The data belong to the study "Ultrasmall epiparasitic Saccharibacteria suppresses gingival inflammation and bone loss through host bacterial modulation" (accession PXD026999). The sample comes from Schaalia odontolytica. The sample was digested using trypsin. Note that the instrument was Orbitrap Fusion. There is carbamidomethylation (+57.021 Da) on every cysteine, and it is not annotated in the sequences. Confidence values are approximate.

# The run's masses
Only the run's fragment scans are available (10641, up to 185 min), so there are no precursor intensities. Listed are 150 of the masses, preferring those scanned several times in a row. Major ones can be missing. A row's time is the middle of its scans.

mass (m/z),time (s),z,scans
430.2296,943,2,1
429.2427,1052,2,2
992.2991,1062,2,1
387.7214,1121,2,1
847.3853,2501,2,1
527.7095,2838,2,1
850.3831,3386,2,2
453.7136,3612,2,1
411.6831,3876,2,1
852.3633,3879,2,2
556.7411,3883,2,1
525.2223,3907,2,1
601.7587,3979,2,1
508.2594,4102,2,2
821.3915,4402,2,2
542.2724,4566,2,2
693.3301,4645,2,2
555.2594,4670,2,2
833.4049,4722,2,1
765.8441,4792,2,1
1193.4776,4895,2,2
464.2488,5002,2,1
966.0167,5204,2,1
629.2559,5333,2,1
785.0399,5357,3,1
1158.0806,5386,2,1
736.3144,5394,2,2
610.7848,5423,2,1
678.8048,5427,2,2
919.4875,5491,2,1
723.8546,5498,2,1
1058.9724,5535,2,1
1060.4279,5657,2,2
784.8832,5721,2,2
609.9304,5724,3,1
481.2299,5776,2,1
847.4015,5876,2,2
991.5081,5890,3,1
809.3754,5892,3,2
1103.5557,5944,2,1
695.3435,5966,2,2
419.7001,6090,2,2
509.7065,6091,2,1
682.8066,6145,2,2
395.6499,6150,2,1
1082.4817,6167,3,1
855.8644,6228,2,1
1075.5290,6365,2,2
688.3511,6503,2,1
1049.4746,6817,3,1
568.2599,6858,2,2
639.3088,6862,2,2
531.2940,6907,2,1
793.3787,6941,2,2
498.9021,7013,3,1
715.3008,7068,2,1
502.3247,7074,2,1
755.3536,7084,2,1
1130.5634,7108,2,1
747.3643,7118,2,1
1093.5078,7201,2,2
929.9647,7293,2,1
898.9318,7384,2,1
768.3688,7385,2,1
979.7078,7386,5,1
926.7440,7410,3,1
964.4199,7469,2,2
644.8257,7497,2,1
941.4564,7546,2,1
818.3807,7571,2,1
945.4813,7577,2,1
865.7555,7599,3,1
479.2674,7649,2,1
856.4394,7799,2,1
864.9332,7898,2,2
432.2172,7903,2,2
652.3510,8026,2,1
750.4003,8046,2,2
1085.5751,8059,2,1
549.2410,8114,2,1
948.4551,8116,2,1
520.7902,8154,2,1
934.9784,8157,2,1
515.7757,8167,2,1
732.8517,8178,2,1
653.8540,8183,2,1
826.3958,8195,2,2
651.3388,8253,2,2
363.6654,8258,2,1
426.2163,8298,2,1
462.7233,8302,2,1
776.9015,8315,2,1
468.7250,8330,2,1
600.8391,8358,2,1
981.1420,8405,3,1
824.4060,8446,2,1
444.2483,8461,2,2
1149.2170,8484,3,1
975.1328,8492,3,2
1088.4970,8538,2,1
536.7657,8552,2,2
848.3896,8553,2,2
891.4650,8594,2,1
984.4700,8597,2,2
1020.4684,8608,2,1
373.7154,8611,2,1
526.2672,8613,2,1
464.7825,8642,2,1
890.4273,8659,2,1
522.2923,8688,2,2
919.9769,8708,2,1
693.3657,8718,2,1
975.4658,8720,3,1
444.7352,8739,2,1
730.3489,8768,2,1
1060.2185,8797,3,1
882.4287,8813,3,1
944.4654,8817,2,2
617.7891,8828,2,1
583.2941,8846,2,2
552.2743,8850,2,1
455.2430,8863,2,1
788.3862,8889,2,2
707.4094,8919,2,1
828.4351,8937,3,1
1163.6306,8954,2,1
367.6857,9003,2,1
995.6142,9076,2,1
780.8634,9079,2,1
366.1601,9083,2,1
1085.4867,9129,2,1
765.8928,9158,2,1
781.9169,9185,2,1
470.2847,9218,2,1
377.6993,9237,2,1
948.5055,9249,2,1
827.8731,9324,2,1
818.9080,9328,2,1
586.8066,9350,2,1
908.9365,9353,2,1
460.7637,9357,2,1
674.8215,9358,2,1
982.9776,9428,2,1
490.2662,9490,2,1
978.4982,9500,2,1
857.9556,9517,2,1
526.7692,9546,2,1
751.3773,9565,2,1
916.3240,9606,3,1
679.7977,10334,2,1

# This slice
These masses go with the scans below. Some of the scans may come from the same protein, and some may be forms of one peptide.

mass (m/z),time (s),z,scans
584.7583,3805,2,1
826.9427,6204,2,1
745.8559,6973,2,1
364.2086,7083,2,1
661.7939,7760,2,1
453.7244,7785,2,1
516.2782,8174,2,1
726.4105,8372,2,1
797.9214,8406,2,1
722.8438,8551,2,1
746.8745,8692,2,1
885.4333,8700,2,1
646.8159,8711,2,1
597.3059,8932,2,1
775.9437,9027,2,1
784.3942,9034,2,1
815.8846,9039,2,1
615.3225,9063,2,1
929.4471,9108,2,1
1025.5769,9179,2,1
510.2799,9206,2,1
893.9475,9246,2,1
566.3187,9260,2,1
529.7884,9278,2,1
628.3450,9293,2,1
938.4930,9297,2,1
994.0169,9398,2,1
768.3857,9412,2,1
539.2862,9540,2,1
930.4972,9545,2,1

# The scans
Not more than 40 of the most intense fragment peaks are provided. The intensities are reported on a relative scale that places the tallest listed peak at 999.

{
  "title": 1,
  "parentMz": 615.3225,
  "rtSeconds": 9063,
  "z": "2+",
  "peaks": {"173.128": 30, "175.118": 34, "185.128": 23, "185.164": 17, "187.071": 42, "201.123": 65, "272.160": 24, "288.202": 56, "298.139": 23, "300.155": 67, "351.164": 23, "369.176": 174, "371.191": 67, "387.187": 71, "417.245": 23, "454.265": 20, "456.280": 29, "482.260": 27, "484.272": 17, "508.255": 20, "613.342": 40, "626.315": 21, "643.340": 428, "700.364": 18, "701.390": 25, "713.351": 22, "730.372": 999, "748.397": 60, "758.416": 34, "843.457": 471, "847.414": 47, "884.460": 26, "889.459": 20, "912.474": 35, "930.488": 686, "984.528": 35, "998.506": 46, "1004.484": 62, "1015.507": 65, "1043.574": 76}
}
Best match: ADLSISPEEIR, 0.99
From: ATP synthase subunit alpha (atpA, A0A0V8RT28)
Assignments:
730.372,y6
930.488,y8
843.457,y7
643.340,y5
369.176,b4-H2O
1043.574,y9
387.187,b4
300.155,b3
201.123,LS internal
288.202,y2
187.071,b2
912.474,y8-H2O
175.118,y1
173.128,LS-CO internal
482.260,b5-H2O
272.160,a3
417.245,y3
713.351,y6-NH3
626.315,y5-NH3

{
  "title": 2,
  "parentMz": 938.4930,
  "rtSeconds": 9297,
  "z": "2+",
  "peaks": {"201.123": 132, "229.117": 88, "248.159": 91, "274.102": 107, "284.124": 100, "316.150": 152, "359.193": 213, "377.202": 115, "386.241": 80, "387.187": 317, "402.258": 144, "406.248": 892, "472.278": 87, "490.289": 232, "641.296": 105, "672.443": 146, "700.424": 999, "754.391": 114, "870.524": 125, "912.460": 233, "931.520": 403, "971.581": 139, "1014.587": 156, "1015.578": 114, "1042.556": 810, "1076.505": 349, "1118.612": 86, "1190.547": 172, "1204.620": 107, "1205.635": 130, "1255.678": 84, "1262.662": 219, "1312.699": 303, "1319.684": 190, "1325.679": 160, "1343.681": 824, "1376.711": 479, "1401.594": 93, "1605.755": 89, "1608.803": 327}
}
Best match: LSDALGGGSM(+15.99)TGLPIIETK, 0.99
From: ATP synthase subunit alpha (atpA, A0A0V8RT28)
Assignments:
700.424,y6
1376.711,y14
387.187,b4
490.289,y4
1262.662,y12
359.193,y3-H2O
1319.684,y13
316.150,b3
971.581,y9
201.123,b2
1205.635,y11
870.524,y8
377.202,y3
274.102,SDA internal
248.159,y2
472.278,y4-H2O
1118.612,y10
1255.678,y13-CH4SO

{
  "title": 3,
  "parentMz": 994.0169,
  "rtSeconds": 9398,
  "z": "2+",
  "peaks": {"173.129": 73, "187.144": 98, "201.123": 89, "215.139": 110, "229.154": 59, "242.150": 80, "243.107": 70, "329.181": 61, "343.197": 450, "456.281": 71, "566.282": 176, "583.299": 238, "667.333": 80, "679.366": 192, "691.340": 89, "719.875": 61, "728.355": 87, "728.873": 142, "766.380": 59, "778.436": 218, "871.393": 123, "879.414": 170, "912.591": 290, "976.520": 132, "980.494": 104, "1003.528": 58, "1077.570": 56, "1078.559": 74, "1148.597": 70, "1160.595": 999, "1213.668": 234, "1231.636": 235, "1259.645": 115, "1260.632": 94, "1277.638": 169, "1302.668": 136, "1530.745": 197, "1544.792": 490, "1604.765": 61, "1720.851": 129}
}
Best match: SLQNPGIEATPIHIDDPVA, 0.90
From: 6-phosphofructokinase (APY09_00575, A0A0V8RXX3)
Assignments:
1544.792,y15
1277.638,y12
976.520,y9
1259.645,y12-H2O
201.123,b2
691.340,PIHIDD internal
173.129,a2
1148.597,y11
329.181,b3
766.380,y7
1077.570,y10

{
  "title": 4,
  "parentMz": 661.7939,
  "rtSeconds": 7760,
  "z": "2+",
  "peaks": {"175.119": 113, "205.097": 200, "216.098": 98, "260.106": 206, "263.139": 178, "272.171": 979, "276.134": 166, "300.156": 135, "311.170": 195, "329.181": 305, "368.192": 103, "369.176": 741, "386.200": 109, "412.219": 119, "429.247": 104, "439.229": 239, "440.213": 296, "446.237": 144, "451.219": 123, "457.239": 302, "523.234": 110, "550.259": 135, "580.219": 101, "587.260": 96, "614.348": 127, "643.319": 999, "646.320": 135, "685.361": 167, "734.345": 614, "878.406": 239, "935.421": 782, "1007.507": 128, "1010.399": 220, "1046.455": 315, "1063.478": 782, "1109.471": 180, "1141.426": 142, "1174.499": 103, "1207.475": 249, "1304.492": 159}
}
Best match: MQQGGSPSPYDR, 0.99
From: 6-phosphofructokinase (APY09_00575, A0A0V8RXX3)
Assignments:
935.421,y9
1063.478,y10
369.176,SPSP internal
734.345,y6
1046.455,y10-NH3
878.406,y8
260.106,b2
550.259,y4
175.119,y1
523.234,y10-H2O^2

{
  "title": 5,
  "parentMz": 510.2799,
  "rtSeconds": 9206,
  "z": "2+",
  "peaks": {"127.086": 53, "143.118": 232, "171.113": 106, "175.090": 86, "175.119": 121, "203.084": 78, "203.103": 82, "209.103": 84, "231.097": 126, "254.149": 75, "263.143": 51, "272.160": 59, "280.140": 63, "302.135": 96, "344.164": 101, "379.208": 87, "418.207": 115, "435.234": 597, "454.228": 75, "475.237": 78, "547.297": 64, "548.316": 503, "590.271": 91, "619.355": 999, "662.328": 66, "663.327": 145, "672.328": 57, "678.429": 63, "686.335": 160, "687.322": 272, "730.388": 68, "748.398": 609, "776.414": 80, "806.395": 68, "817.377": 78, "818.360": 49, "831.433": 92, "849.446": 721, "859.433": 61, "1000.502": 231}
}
Best match: GLTEALPYR, 0.99
From: dihydrolipoyllysine-residue succinyltransferase (FOC40_09455, A0A857AAQ7)
Assignments:
619.355,y5
849.446,y7
748.398,y6
435.234,y3
548.316,y4
143.118,a2
231.097,TE internal
175.119,y1
418.207,y3-NH3
171.113,b2
302.135,TEA internal
831.433,y7-H2O
203.103,TE-CO internal
254.149,b3-H2O
454.228,b5-H2O
730.388,y6-H2O
272.160,b3

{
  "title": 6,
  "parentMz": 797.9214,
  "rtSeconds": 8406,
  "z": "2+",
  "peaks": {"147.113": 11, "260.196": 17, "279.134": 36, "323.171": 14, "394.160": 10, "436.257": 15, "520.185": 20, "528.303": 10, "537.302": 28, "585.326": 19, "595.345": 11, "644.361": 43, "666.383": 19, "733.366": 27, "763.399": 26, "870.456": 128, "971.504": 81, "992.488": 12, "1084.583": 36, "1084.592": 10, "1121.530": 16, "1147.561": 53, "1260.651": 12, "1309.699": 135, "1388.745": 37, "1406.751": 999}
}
Best match: STPPQLTPEPTGEIK, 0.99
From: 6-phosphofructokinase (APY09_00575, A0A0V8RXX3)
Assignments:
1406.751,y13
1309.699,y12
870.456,y8
971.504,y9
644.361,y6
1388.745,y13-H2O
537.302,PPQLT internal
260.196,y2
436.257,PPQL internal
323.171,PPQ internal
147.113,y1
1084.592,y10

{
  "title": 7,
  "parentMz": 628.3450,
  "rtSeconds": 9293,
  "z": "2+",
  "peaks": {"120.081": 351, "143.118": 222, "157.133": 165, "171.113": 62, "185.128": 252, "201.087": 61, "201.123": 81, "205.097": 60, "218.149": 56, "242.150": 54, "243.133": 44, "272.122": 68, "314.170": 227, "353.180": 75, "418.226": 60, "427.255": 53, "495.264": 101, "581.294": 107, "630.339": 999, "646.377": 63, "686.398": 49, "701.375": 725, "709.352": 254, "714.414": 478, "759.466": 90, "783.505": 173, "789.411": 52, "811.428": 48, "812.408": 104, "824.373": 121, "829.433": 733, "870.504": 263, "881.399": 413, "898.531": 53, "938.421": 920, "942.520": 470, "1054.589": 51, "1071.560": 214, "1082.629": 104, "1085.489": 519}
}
Best match: ALELQAPGVMAR, 0.90
From: ATP synthase subunit alpha (atpA, A0A0V8RT28)
Assignments:
630.339,y6
829.433,y8
701.375,y7
942.520,y9
185.128,b2
314.170,b3
1071.560,y10
157.133,a2
812.408,y8-NH3
242.150,LQ internal
427.255,b4
243.133,LE internal

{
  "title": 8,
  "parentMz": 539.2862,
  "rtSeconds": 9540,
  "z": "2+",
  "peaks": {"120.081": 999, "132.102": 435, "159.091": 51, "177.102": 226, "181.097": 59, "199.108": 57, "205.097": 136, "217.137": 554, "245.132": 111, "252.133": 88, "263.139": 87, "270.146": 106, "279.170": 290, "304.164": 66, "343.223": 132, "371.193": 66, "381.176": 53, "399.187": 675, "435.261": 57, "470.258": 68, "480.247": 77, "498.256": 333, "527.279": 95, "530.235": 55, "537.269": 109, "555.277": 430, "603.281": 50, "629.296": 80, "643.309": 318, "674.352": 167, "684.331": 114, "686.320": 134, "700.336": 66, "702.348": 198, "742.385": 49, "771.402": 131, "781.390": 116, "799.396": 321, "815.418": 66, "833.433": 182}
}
Best match: MLPTAEVGFL, 0.99
From: Uracil phosphoribosyltransferase (upp, A0A0V8RZD4)
Assignments:
120.081,imm. F
399.187,PTAE internal
217.137,a2
132.102,y1
555.277,PTAEVG internal
498.256,PTAEV internal
799.396,b8
643.309,b6
279.170,y2
177.102,GF-CO internal
833.433,y8
205.097,GF internal
771.402,a8
781.390,b8-H2O
245.132,b2
270.146,PTA internal
252.133,PTA-H2O internal
815.418,y8-H2O
304.164,VGF internal
181.097,PT-H2O internal
435.261,y4
199.108,PT internal
742.385,b7

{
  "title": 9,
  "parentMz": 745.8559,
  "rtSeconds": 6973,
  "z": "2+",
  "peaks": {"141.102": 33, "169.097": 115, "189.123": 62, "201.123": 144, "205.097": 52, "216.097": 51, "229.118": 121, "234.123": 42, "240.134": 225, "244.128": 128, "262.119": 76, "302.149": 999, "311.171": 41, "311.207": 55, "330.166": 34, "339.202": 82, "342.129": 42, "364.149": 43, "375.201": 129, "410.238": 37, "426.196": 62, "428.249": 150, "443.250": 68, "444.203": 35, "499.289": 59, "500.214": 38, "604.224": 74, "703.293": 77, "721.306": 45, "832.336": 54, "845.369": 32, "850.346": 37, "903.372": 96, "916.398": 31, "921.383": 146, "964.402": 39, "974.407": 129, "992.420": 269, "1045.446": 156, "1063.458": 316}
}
Best match: none found

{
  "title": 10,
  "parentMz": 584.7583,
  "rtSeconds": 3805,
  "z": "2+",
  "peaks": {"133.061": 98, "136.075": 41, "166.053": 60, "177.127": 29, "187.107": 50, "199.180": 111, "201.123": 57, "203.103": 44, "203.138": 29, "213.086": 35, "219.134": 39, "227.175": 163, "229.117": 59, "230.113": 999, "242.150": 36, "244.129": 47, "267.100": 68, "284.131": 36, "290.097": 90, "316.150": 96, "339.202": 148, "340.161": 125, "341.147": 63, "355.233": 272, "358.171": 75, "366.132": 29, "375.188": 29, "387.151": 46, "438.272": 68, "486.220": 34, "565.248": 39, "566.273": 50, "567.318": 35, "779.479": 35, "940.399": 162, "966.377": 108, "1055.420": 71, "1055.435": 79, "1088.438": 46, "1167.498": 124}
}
Best match: AADEVIDTSTM(+15.99), 0.65 or anything else, 0.35
From: RNase adapter RapZ (CYJ22_00575, A0A2I1I2T1), if the peptide is right
Assignments:
230.113,a3
267.100,y2
166.053,y1
387.151,b4
203.103,y2-CH4SO
486.220,b5

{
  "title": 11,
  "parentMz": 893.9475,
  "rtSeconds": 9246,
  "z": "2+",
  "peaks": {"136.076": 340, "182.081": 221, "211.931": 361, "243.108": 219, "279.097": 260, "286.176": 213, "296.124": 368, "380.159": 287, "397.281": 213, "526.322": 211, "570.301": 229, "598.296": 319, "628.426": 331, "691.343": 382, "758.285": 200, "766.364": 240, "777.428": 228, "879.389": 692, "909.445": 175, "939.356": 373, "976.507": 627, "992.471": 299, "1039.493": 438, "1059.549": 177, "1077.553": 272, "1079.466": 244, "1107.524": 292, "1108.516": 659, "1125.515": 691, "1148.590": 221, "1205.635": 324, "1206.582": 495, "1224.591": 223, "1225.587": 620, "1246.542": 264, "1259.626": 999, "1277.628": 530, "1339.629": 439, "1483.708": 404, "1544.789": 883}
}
Against scan 3, this peptide measures about 200.14 Da lighter. The peaks in common include that scan's y7, y9, y10, y11, y12 and y15.
Best match: QNPGIEATPIHIDDPVA, 0.90
From: 6-phosphofructokinase (APY09_00575, A0A0V8RXX3)
Assignments:
1259.626,y12-H2O
1544.789,y15
976.507,y9
1277.628,y12
1483.708,b14-H2O
691.343,PIHIDD internal
380.159,b4-NH3
1077.553,y10
766.364,y7
1148.590,y11
243.108,b2
286.176,y3
1059.549,y10-H2O

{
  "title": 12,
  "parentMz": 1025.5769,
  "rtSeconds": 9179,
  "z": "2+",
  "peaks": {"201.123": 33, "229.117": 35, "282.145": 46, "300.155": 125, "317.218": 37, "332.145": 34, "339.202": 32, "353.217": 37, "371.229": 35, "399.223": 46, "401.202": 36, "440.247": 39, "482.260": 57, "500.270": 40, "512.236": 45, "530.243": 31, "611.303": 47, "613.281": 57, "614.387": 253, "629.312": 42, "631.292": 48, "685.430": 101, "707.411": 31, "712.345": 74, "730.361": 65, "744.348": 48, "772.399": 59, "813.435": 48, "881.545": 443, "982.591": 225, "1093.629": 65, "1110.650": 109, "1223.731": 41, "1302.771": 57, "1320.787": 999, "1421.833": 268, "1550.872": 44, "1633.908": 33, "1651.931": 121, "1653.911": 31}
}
Best match: EVAVTETPIQTPVAPTVGLK, 0.99
From: Uracil phosphoribosyltransferase (upp, A0A0V8RZD4)
Assignments:
1320.787,y13
881.545,y9
1421.833,y14
614.387,y6
982.591,y10
300.155,b3
1651.931,y16
1110.650,y11
712.345,b7-H2O
730.361,b7
1093.629,y11-NH3
1302.771,y13-H2O
482.260,b5-H2O
611.303,b6-H2O
282.145,b3-H2O
399.223,b4
1550.872,y15
629.312,b6
1223.731,y12
500.270,b5
440.247,TPIQ internal
317.218,y3
401.202,AVTE internal
229.117,b2
371.229,a4
332.145,TET internal
201.123,a2
1633.908,y16-H2O
339.202,PIQ internal

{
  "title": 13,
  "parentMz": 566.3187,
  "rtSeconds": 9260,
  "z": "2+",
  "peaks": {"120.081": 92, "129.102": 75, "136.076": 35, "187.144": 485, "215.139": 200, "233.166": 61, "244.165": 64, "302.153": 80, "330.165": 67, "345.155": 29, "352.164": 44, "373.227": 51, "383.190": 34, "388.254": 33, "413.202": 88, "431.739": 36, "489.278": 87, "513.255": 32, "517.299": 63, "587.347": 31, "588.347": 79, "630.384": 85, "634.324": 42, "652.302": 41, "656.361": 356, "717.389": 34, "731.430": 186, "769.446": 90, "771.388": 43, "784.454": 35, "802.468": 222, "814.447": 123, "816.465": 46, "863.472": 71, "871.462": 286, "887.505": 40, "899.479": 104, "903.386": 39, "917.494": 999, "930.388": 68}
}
Best match: TLDATLEQLK, 0.95
From: RNase adapter RapZ (CYJ22_00575, A0A2I1I2T1)
Assignments:
917.494,y8
187.144,a2
802.468,y7
215.139,b2
731.430,y6
899.479,y8-H2O
630.384,y5
129.102,y1-H2O
330.165,b3
517.299,y4
784.454,y7-H2O
383.190,b4-H2O
388.254,y3

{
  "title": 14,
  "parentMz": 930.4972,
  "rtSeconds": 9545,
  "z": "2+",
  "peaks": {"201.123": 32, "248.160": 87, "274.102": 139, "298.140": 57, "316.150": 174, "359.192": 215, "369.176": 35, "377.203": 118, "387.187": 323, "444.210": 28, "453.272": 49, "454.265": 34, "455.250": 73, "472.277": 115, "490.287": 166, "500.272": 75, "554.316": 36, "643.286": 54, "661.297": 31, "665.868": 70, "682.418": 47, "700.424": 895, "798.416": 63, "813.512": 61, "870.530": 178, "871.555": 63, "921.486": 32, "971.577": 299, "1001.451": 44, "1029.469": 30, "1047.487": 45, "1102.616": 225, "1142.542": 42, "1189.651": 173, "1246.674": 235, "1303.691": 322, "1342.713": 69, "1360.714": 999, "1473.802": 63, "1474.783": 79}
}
Relative to scan 2, this peptide measures about 15.99 Da lighter. Shared peaks include scan 2's b3, b4, y2, y3, y4, y6, y8 and y9. Moved by the same mass: that scan's y10 to 1102.616, y11 to 1189.651, y12 to 1246.674, y13 to 1303.691, y14 to 1360.714.
Best match: LSDALGGGSMTGLPIIETK, 0.99
From: ATP synthase subunit alpha (atpA, A0A0V8RT28)
Assignments:
1360.714,y14
700.424,y6
387.187,b4
1303.691,y13
971.577,y9
1246.674,y12
1102.616,y10
359.192,y3-H2O
870.530,y8
316.150,b3
1189.651,y11
490.287,y4
274.102,SDA internal
377.203,y3
472.277,y4-H2O
248.160,y2
500.272,b5
1342.713,y14-H2O
1473.802,y15
813.512,y7
298.140,b3-H2O
453.272,PIIE internal
682.418,y6-H2O
1142.542,b13-H2O
554.316,PIIET internal
369.176,b4-H2O
921.486,p-H2O^2
201.123,b2
1029.469,b12-H2O

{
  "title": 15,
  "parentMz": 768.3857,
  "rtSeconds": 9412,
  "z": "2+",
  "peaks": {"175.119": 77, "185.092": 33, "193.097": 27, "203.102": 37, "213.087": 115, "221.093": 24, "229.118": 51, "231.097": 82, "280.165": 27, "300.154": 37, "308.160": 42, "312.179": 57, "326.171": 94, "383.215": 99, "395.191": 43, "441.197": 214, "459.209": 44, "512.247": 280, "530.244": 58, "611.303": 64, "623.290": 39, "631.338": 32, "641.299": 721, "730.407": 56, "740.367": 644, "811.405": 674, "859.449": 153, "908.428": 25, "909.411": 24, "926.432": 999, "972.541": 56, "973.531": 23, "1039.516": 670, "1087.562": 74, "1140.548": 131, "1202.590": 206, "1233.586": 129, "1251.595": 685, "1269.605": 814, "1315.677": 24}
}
Best match: GYLDDIEVEDVLR, 0.45 or GYIDDIEVEDVLR, 0.45
From: ATP synthase subunit alpha (atpA, A0A0V8RT28)
Assignments, assuming the first:
1202.590,y10
859.449,y7
175.119,y1
1087.562,y9
730.407,y6
972.541,y8
631.338,y5
193.097,a2
221.093,b2
1315.677,y11

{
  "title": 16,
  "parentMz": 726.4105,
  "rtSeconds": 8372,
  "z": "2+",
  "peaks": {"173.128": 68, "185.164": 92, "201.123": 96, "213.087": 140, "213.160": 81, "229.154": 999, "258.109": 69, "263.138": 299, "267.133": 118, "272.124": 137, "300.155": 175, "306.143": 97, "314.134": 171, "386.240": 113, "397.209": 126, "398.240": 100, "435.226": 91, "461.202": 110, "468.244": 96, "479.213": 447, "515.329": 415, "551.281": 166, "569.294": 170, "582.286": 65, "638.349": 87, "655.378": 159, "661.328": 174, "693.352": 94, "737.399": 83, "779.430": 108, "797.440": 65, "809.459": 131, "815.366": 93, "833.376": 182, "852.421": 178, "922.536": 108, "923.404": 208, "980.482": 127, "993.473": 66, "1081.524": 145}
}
Best match: IVSLQNPGIEATPI, 0.90
From: 6-phosphofructokinase (APY09_00575, A0A0V8RXX3)
Assignments:
229.154,y2
300.155,GIE internal
569.294,PGIEAT internal
655.378,b6
809.459,b8
397.209,PGIE internal
922.536,b9
779.430,y8-H2O
468.244,PGIEA internal
185.164,a2
638.349,b6-NH3
213.160,b2
797.440,y8

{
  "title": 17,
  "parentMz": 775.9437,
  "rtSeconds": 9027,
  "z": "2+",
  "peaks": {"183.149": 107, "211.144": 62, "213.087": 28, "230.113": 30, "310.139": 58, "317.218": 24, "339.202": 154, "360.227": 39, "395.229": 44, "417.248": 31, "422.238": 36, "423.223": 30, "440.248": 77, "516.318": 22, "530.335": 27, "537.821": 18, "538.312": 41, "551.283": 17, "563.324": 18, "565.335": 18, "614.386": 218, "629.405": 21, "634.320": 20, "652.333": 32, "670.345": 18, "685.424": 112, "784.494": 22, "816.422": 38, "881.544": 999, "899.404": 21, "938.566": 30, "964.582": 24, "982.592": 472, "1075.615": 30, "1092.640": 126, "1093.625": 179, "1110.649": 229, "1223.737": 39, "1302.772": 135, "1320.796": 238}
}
Compared with scan 12, the neutral mass is about 499.27 Da lighter. The peaks in common include scan 12's y3, y6, y9, y10, y11, y12 and y13.
Best match: ETPIQTPVAPTVGLK, 0.99
From: Uracil phosphoribosyltransferase (upp, A0A0V8RZD4)
Assignments:
881.544,y9
982.592,y10
1320.796,y13
1110.649,y11
614.386,y6
1093.625,y11-NH3
339.202,PIQ internal
1302.772,y13-H2O
1092.640,y11-H2O
685.424,y7
183.149,PI-CO internal
440.248,TPIQ internal
211.144,PI internal
310.139,b3-H2O
1223.737,y12
652.333,b6-H2O
230.113,QT internal
423.223,b4-H2O
213.087,b2-H2O
964.582,y10-H2O
317.218,y3
784.494,y8
670.345,b6
565.335,PVAPTV internal
551.283,b5-H2O

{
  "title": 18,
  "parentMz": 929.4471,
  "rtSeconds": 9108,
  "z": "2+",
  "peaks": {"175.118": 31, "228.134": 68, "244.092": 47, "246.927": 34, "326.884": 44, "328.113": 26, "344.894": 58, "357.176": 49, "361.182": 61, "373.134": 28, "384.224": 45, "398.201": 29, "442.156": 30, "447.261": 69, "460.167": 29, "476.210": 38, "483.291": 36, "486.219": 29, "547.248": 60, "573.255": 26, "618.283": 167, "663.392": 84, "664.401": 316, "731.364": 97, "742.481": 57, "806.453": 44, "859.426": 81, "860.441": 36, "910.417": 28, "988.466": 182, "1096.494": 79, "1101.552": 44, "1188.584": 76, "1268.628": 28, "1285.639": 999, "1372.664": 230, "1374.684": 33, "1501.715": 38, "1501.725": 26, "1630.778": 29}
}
Best match: INEESPSLEQIAADADR, 0.99
From: 6-phosphofructokinase (APY09_00575, A0A0V8RXX3)
Assignments:
1285.639,y12
1372.664,y13
988.466,y9
618.283,y6
731.364,y7
859.426,y8
1188.584,y11
228.134,b2
361.182,y3
547.248,y5
357.176,b3
244.092,NE internal
384.224,QIAA internal
1101.552,y10
1501.715,y14
476.210,y4
175.118,y1
460.167,NEES internal
486.219,b4
373.134,NEE internal
573.255,b5

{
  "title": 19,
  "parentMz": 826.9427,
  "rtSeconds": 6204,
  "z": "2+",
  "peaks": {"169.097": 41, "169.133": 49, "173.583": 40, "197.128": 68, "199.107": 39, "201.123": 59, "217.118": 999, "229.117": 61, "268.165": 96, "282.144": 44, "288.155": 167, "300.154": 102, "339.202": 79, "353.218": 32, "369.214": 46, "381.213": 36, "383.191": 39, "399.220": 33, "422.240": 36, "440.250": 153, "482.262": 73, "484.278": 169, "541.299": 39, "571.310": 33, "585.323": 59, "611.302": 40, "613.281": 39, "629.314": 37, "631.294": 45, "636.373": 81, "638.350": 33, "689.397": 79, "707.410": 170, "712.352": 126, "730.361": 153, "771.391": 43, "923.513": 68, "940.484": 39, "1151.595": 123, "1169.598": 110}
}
Relative to scan 12, this peptide measures about 397.27 Da lighter. Recurring here: that scan's b2, b3, b4, b6 and b7. Moved by the same mass: that scan's y6 to 217.118 (y2 here), y9 to 484.278 (y5 here), y10 to 585.323 (y6 here), y13 to 923.513 (y9 here).
Best match: EVAVTETPIQTPVAPT, 0.99
From: Uracil phosphoribosyltransferase (upp, A0A0V8RZD4)
Assignments:
217.118,y2
484.278,y5
288.155,y3
730.361,b7
440.250,TPIQ internal
712.352,b7-H2O
1151.595,b11-H2O
1169.598,b11
300.154,b3
268.165,PVA internal
636.373,PIQTPV internal
339.202,PIQ internal
482.262,b5-H2O
923.513,y9
197.128,PV internal
229.117,b2
201.123,a2
585.323,y6
169.133,PV-CO internal
369.214,y4-H2O
282.144,b3-H2O
169.097,AP internal
611.302,b6-H2O
940.484,b9
199.107,y2-H2O
629.314,b6
381.213,b4-H2O
399.220,b4

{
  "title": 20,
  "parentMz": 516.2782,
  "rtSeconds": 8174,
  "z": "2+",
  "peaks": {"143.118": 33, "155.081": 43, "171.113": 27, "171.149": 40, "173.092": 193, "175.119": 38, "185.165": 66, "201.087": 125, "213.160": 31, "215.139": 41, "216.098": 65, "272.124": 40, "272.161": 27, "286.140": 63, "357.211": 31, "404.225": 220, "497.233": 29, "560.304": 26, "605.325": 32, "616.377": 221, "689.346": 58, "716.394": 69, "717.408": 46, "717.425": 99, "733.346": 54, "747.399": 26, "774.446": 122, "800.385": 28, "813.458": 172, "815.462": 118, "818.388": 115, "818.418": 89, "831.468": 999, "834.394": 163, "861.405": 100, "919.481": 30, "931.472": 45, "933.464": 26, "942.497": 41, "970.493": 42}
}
Best match: AEGGTVIGTAR, 0.99
From: 6-phosphofructokinase (APY09_00575, A0A0V8RXX3)
Assignments:
831.468,y9
616.377,y6
404.225,y4
173.092,a2
813.458,y9-H2O
201.087,b2
774.446,y8
717.425,y7
185.165,VI-CO internal
216.098,GGT internal
942.497,y10-H2O
175.119,y1
143.118,IG-CO internal
213.160,VI internal
497.233,b6-H2O
171.113,IG internal
272.161,IGT internal

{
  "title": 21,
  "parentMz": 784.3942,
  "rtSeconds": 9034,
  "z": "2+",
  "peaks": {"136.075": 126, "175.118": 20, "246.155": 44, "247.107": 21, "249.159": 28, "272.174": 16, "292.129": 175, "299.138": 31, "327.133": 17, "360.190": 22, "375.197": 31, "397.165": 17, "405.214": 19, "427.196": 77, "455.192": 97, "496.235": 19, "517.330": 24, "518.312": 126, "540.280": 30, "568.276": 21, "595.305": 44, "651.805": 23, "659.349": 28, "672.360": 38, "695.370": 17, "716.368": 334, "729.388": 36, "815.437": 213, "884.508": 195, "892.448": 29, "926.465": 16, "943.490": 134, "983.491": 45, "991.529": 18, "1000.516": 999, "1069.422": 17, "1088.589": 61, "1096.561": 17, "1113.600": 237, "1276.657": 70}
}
Best match: GAYYIGQVGNAVEAR, 0.99
From: 6-phosphofructokinase (APY09_00575, A0A0V8RXX3)
Assignments:
1000.516,y10
716.368,y7
1113.600,y11
815.437,y8
292.129,b3
943.490,y9
136.075,imm. Y
455.192,b4
427.196,a4
1276.657,y12
983.491,y10-NH3
246.155,y2
375.197,y3
299.138,YY-CO internal
540.280,a5
659.349,y6
568.276,b5
175.118,y1
327.133,YY internal
926.465,y9-NH3

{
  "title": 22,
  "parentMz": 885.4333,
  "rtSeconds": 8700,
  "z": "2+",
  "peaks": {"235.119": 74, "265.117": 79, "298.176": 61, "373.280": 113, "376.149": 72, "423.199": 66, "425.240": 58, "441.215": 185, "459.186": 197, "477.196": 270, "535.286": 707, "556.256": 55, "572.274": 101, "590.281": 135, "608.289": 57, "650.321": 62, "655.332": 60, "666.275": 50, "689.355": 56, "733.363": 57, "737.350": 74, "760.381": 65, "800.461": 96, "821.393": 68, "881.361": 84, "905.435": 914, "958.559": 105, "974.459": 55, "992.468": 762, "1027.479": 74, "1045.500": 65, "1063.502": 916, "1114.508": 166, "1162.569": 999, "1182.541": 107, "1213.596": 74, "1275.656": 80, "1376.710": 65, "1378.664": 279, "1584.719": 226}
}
Best match: EYTTIVASPASDPAGYK, 0.99
From: ATP synthase subunit alpha (atpA, A0A0V8RT28)
Assignments:
1162.569,y12
1063.502,y11
905.435,y9
992.468,y10
535.286,y5
477.196,b4-H2O
590.281,b5-H2O
1275.656,y13
265.117,a2
737.350,y7
376.149,b3-H2O
1045.500,y11-H2O
1376.710,y14
760.381,b7-H2O
650.321,y6
608.289,b5
689.355,b6-H2O
974.459,y10-H2O

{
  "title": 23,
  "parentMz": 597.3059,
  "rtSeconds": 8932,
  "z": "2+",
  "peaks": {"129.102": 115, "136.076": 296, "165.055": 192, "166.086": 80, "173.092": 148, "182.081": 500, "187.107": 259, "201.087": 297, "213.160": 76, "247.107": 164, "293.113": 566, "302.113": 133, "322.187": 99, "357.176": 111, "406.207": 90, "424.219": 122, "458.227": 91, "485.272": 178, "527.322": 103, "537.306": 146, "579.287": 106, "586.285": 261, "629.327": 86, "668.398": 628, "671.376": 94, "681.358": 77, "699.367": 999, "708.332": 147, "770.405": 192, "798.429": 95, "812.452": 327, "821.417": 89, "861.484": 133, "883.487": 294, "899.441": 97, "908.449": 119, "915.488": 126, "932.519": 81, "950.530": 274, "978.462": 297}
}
Best match: DVKDQIIAEY, 0.99
From: Small ribosomal subunit protein uS15 (rpsO, A0A2X0U424)
Assignments:
699.367,b6
293.113,y2-H2O
182.081,y1
812.452,b7
201.087,AE internal
136.076,imm. Y
883.487,b8
586.285,b5
187.107,a2
485.272,KDQI internal
173.092,AE-CO internal
357.176,DQI internal
671.376,a6
458.227,b4
681.358,b6-H2O

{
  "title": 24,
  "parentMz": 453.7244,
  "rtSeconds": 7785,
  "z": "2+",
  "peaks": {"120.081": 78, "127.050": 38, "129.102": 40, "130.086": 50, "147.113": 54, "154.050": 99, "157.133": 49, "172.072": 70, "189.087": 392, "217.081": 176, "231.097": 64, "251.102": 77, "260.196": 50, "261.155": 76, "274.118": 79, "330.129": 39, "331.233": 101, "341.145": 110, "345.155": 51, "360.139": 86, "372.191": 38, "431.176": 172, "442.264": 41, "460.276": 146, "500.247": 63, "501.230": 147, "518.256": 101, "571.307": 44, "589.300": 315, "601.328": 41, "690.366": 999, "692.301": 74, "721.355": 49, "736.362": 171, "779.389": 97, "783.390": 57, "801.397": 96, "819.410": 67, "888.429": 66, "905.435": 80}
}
Best match: SETEEALK, 0.99
From: ATP synthase subunit alpha (atpA, A0A0V8RT28)
Assignments:
690.366,y6
189.087,a2
217.081,b2
431.176,TEEA internal
460.276,y4
331.233,y3
801.397,y7-H2O
360.139,ETE internal
819.410,y7
231.097,ET internal
147.113,y1
260.196,y2
130.086,y1-NH3
571.307,y5-H2O
442.264,y4-H2O
129.102,y1-H2O
330.129,EEA internal

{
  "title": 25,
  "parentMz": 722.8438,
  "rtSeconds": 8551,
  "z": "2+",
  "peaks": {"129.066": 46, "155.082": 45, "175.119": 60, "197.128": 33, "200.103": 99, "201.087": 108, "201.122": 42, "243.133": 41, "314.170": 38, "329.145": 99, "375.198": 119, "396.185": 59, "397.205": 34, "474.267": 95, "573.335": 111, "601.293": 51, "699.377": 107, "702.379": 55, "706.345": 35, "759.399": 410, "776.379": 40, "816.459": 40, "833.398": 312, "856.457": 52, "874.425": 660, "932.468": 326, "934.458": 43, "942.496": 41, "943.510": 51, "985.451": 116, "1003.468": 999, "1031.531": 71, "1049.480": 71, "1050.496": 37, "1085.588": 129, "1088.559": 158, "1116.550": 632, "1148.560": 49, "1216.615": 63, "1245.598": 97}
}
Best match: GAAELEDGEVVAER, 0.90
From: ATP synthase subunit alpha (atpA, A0A0V8RT28)
Assignments:
1003.468,y9
874.425,y8
1116.550,y10
759.399,y7
375.198,y3
985.451,y9-H2O
573.335,y5
201.087,AE internal
329.145,b4
200.103,b3
1245.598,y11
474.267,y4
175.119,y1
702.379,y6
129.066,b2
243.133,EL internal
314.170,AEL internal

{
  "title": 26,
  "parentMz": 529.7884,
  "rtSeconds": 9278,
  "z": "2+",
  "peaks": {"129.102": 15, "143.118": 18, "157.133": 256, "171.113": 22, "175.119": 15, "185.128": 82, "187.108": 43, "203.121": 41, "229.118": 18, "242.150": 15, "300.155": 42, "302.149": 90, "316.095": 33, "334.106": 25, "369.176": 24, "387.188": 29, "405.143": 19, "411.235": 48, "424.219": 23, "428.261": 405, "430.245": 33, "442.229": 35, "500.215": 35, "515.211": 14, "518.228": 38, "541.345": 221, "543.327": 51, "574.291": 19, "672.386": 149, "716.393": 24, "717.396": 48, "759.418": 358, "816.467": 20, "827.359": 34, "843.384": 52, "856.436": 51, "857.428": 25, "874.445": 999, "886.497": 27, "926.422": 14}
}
Best match: AIDSMIPVGR, 0.99
From: ATP synthase subunit alpha (atpA, A0A0V8RT28)
Assignments:
874.445,y8
428.261,y4
759.418,y7
157.133,a2
541.345,y5
672.386,y6
185.128,b2
856.436,y8-H2O
411.235,y4-NH3
300.155,b3
518.228,b5
500.215,b5-H2O
316.095,DSM-H2O internal
387.188,b4
334.106,DSM internal
369.176,b4-H2O
229.118,ID internal
175.119,y1

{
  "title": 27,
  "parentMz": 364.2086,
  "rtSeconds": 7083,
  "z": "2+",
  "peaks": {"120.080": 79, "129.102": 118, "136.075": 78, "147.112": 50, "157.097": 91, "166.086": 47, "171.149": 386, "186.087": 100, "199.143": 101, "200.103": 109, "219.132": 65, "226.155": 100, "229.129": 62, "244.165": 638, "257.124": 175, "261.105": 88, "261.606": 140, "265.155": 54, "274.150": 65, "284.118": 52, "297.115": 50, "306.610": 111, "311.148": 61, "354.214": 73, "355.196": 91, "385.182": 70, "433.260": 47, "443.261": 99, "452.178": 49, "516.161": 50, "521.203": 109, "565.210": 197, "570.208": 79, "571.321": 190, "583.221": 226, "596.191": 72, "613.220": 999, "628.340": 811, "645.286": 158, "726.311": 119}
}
Best match: VGGAAQPK, 0.99
From: ATP synthase subunit alpha (atpA, A0A0V8RT28)
Assignments:
628.340,y7
244.165,y2
571.321,y6
257.124,GGAA internal
129.102,a2
200.103,GAA internal
186.087,GGA internal
226.155,y2-H2O
443.261,y4
157.097,b2
355.196,y3-NH3
354.214,y3-H2O
147.112,y1

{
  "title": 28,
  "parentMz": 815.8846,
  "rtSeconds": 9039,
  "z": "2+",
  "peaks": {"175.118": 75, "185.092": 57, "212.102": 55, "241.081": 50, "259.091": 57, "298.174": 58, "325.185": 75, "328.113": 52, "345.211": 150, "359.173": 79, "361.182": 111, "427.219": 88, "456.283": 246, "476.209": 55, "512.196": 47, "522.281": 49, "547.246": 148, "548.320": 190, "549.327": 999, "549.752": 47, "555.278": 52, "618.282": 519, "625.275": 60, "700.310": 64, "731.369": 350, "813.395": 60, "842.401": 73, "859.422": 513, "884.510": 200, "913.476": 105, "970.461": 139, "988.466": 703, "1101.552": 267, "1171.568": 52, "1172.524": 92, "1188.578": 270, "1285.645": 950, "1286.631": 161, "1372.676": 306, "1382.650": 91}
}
Against scan 18, the neutral mass is about 227.12 Da lighter. Shared peaks include that scan's y6, y7, y8, y9, y10, y11, y12 and y13. Shifted by that mass: that scan's b4 to 259.091 (b2 here).
Best match: EESPSLEQIAADADR, 0.99
From: 6-phosphofructokinase (APY09_00575, A0A0V8RXX3)
Assignments:
1285.645,y12
988.466,y9
618.282,y6
859.422,y8
731.369,y7
1372.676,y13
1188.578,y11
1101.552,y10
547.246,y5
970.461,y9-H2O
361.182,y3
427.219,PSLE internal
175.118,y1
842.401,y8-NH3
625.275,b6-H2O
298.174,PSL internal
259.091,b2
185.092,SP internal
476.209,y4
328.113,b3-H2O
555.278,PSLEQ internal
1171.568,y11-NH3
241.081,b2-H2O
512.196,b5-H2O

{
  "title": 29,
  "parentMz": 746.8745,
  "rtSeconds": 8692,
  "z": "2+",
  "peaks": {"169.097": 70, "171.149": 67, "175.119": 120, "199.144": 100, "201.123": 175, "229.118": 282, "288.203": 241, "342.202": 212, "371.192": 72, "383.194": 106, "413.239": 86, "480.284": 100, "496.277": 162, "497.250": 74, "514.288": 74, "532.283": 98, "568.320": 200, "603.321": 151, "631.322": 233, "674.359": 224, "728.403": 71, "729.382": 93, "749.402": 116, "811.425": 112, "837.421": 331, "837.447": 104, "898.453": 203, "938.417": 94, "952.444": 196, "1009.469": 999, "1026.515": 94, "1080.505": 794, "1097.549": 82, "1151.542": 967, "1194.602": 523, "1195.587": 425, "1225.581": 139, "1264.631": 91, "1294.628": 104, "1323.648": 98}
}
Best match: DLIAAGDYAAAQASR, 0.99
From: 6-phosphofructokinase (APY09_00575, A0A0V8RXX3)
Assignments:
1009.469,y10
1151.542,y12
1080.505,y11
837.421,y8
229.118,b2
674.359,y7
342.202,b3
952.444,y9
201.123,a2
603.321,y6
175.119,y1
532.283,y5
1264.631,y13
413.239,b4

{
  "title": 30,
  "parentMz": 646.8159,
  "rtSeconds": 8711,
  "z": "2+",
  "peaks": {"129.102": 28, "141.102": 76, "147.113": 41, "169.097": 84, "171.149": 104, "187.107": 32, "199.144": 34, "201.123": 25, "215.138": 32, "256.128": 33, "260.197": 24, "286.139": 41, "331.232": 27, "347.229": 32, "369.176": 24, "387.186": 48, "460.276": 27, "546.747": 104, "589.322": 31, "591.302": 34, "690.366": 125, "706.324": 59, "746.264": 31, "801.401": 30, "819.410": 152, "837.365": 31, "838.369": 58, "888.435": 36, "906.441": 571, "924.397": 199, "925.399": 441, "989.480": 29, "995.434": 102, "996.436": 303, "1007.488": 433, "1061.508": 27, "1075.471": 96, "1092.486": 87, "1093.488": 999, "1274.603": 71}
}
Relative to scan 24, the neutral mass is about 386.18 Da heavier. Shared peaks include that scan's y1, y2, y3, y4, y6 and y7.
Best match: GDLTSETEEALK, 0.99
From: ATP synthase subunit alpha (atpA, A0A0V8RT28)
Assignments:
906.441,y8
1007.488,y9
819.410,y7
690.366,y6
387.186,b4
286.139,b3
147.113,y1
888.435,y8-H2O
589.322,y5
801.401,y7-H2O
989.480,y9-H2O
129.102,y1-H2O
460.276,y4
331.232,y3
260.197,y2
369.176,b4-H2O

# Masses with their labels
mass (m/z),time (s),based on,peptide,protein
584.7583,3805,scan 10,AADEVIDTSTM(+15.99) (uncertain),"RNase adapter RapZ (A0A2I1I2T1), if the peptide is right"
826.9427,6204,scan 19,EVAVTETPIQTPVAPT,upp
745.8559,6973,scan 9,unlabelled,-
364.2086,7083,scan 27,VGGAAQPK,atpA
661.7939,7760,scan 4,MQQGGSPSPYDR,6-phosphofructokinase (A0A0V8RXX3)
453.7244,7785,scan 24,SETEEALK,atpA
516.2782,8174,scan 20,AEGGTVIGTAR,6-phosphofructokinase (A0A0V8RXX3)
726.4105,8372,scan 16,IVSLQNPGIEATPI,6-phosphofructokinase (A0A0V8RXX3)
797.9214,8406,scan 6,STPPQLTPEPTGEIK,6-phosphofructokinase (A0A0V8RXX3)
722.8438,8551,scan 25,GAAELEDGEVVAER,atpA
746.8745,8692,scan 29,DLIAAGDYAAAQASR,6-phosphofructokinase (A0A0V8RXX3)
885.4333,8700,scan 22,EYTTIVASPASDPAGYK,atpA
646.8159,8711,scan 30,GDLTSETEEALK,atpA
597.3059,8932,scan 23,DVKDQIIAEY,rpsO
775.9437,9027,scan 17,ETPIQTPVAPTVGLK,upp
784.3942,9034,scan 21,GAYYIGQVGNAVEAR,6-phosphofructokinase (A0A0V8RXX3)
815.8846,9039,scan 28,EESPSLEQIAADADR,6-phosphofructokinase (A0A0V8RXX3)
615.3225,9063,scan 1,ADLSISPEEIR,atpA
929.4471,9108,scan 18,INEESPSLEQIAADADR,6-phosphofructokinase (A0A0V8RXX3)
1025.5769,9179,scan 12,EVAVTETPIQTPVAPTVGLK,upp
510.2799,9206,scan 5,GLTEALPYR,dihydrolipoyllysine-residue succinyltransferase (A0A857AAQ7)
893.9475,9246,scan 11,QNPGIEATPIHIDDPVA,6-phosphofructokinase (A0A0V8RXX3)
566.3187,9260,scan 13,TLDATLEQLK,RNase adapter RapZ (A0A2I1I2T1)
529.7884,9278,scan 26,AIDSMIPVGR,atpA
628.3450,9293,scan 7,ALELQAPGVMAR,atpA
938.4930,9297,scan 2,LSDALGGGSM(+15.99)TGLPIIETK,atpA
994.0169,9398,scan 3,SLQNPGIEATPIHIDDPVA,6-phosphofructokinase (A0A0V8RXX3)
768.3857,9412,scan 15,GYLDDIEVEDVLR (I or L uncertain),atpA
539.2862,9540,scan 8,MLPTAEVGFL,upp
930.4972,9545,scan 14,LSDALGGGSMTGLPIIETK,atpA

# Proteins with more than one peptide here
- Scans 1, 2, 7, 14, 15, 22, 24, 25, 26, 27 and 30: 10 peptides of ATP synthase subunit alpha (atpA, A0A0V8RT28). These scans cover residues 2-12, 133-144, 157-166, 232-248, 317-335, 379-386, 456-468, 491-502 and 518-531 of its 545 residues.
- Scans 3, 4, 6, 11, 16, 18, 20, 21, 28 and 29: 10 peptides of 6-phosphofructokinase (APY09_00575, A0A0V8RXX3). These scans cover residues 66-76, 348-362, 377-391, 585-601, 652-663, 687-701 and 731-751 of its 751 residues.
- Scans 8, 12, 17 and 19: 4 peptides of Uracil phosphoribosyltransferase (upp, A0A0V8RZD4). These scans cover residues 46-65 and 90-99 of its 212 residues.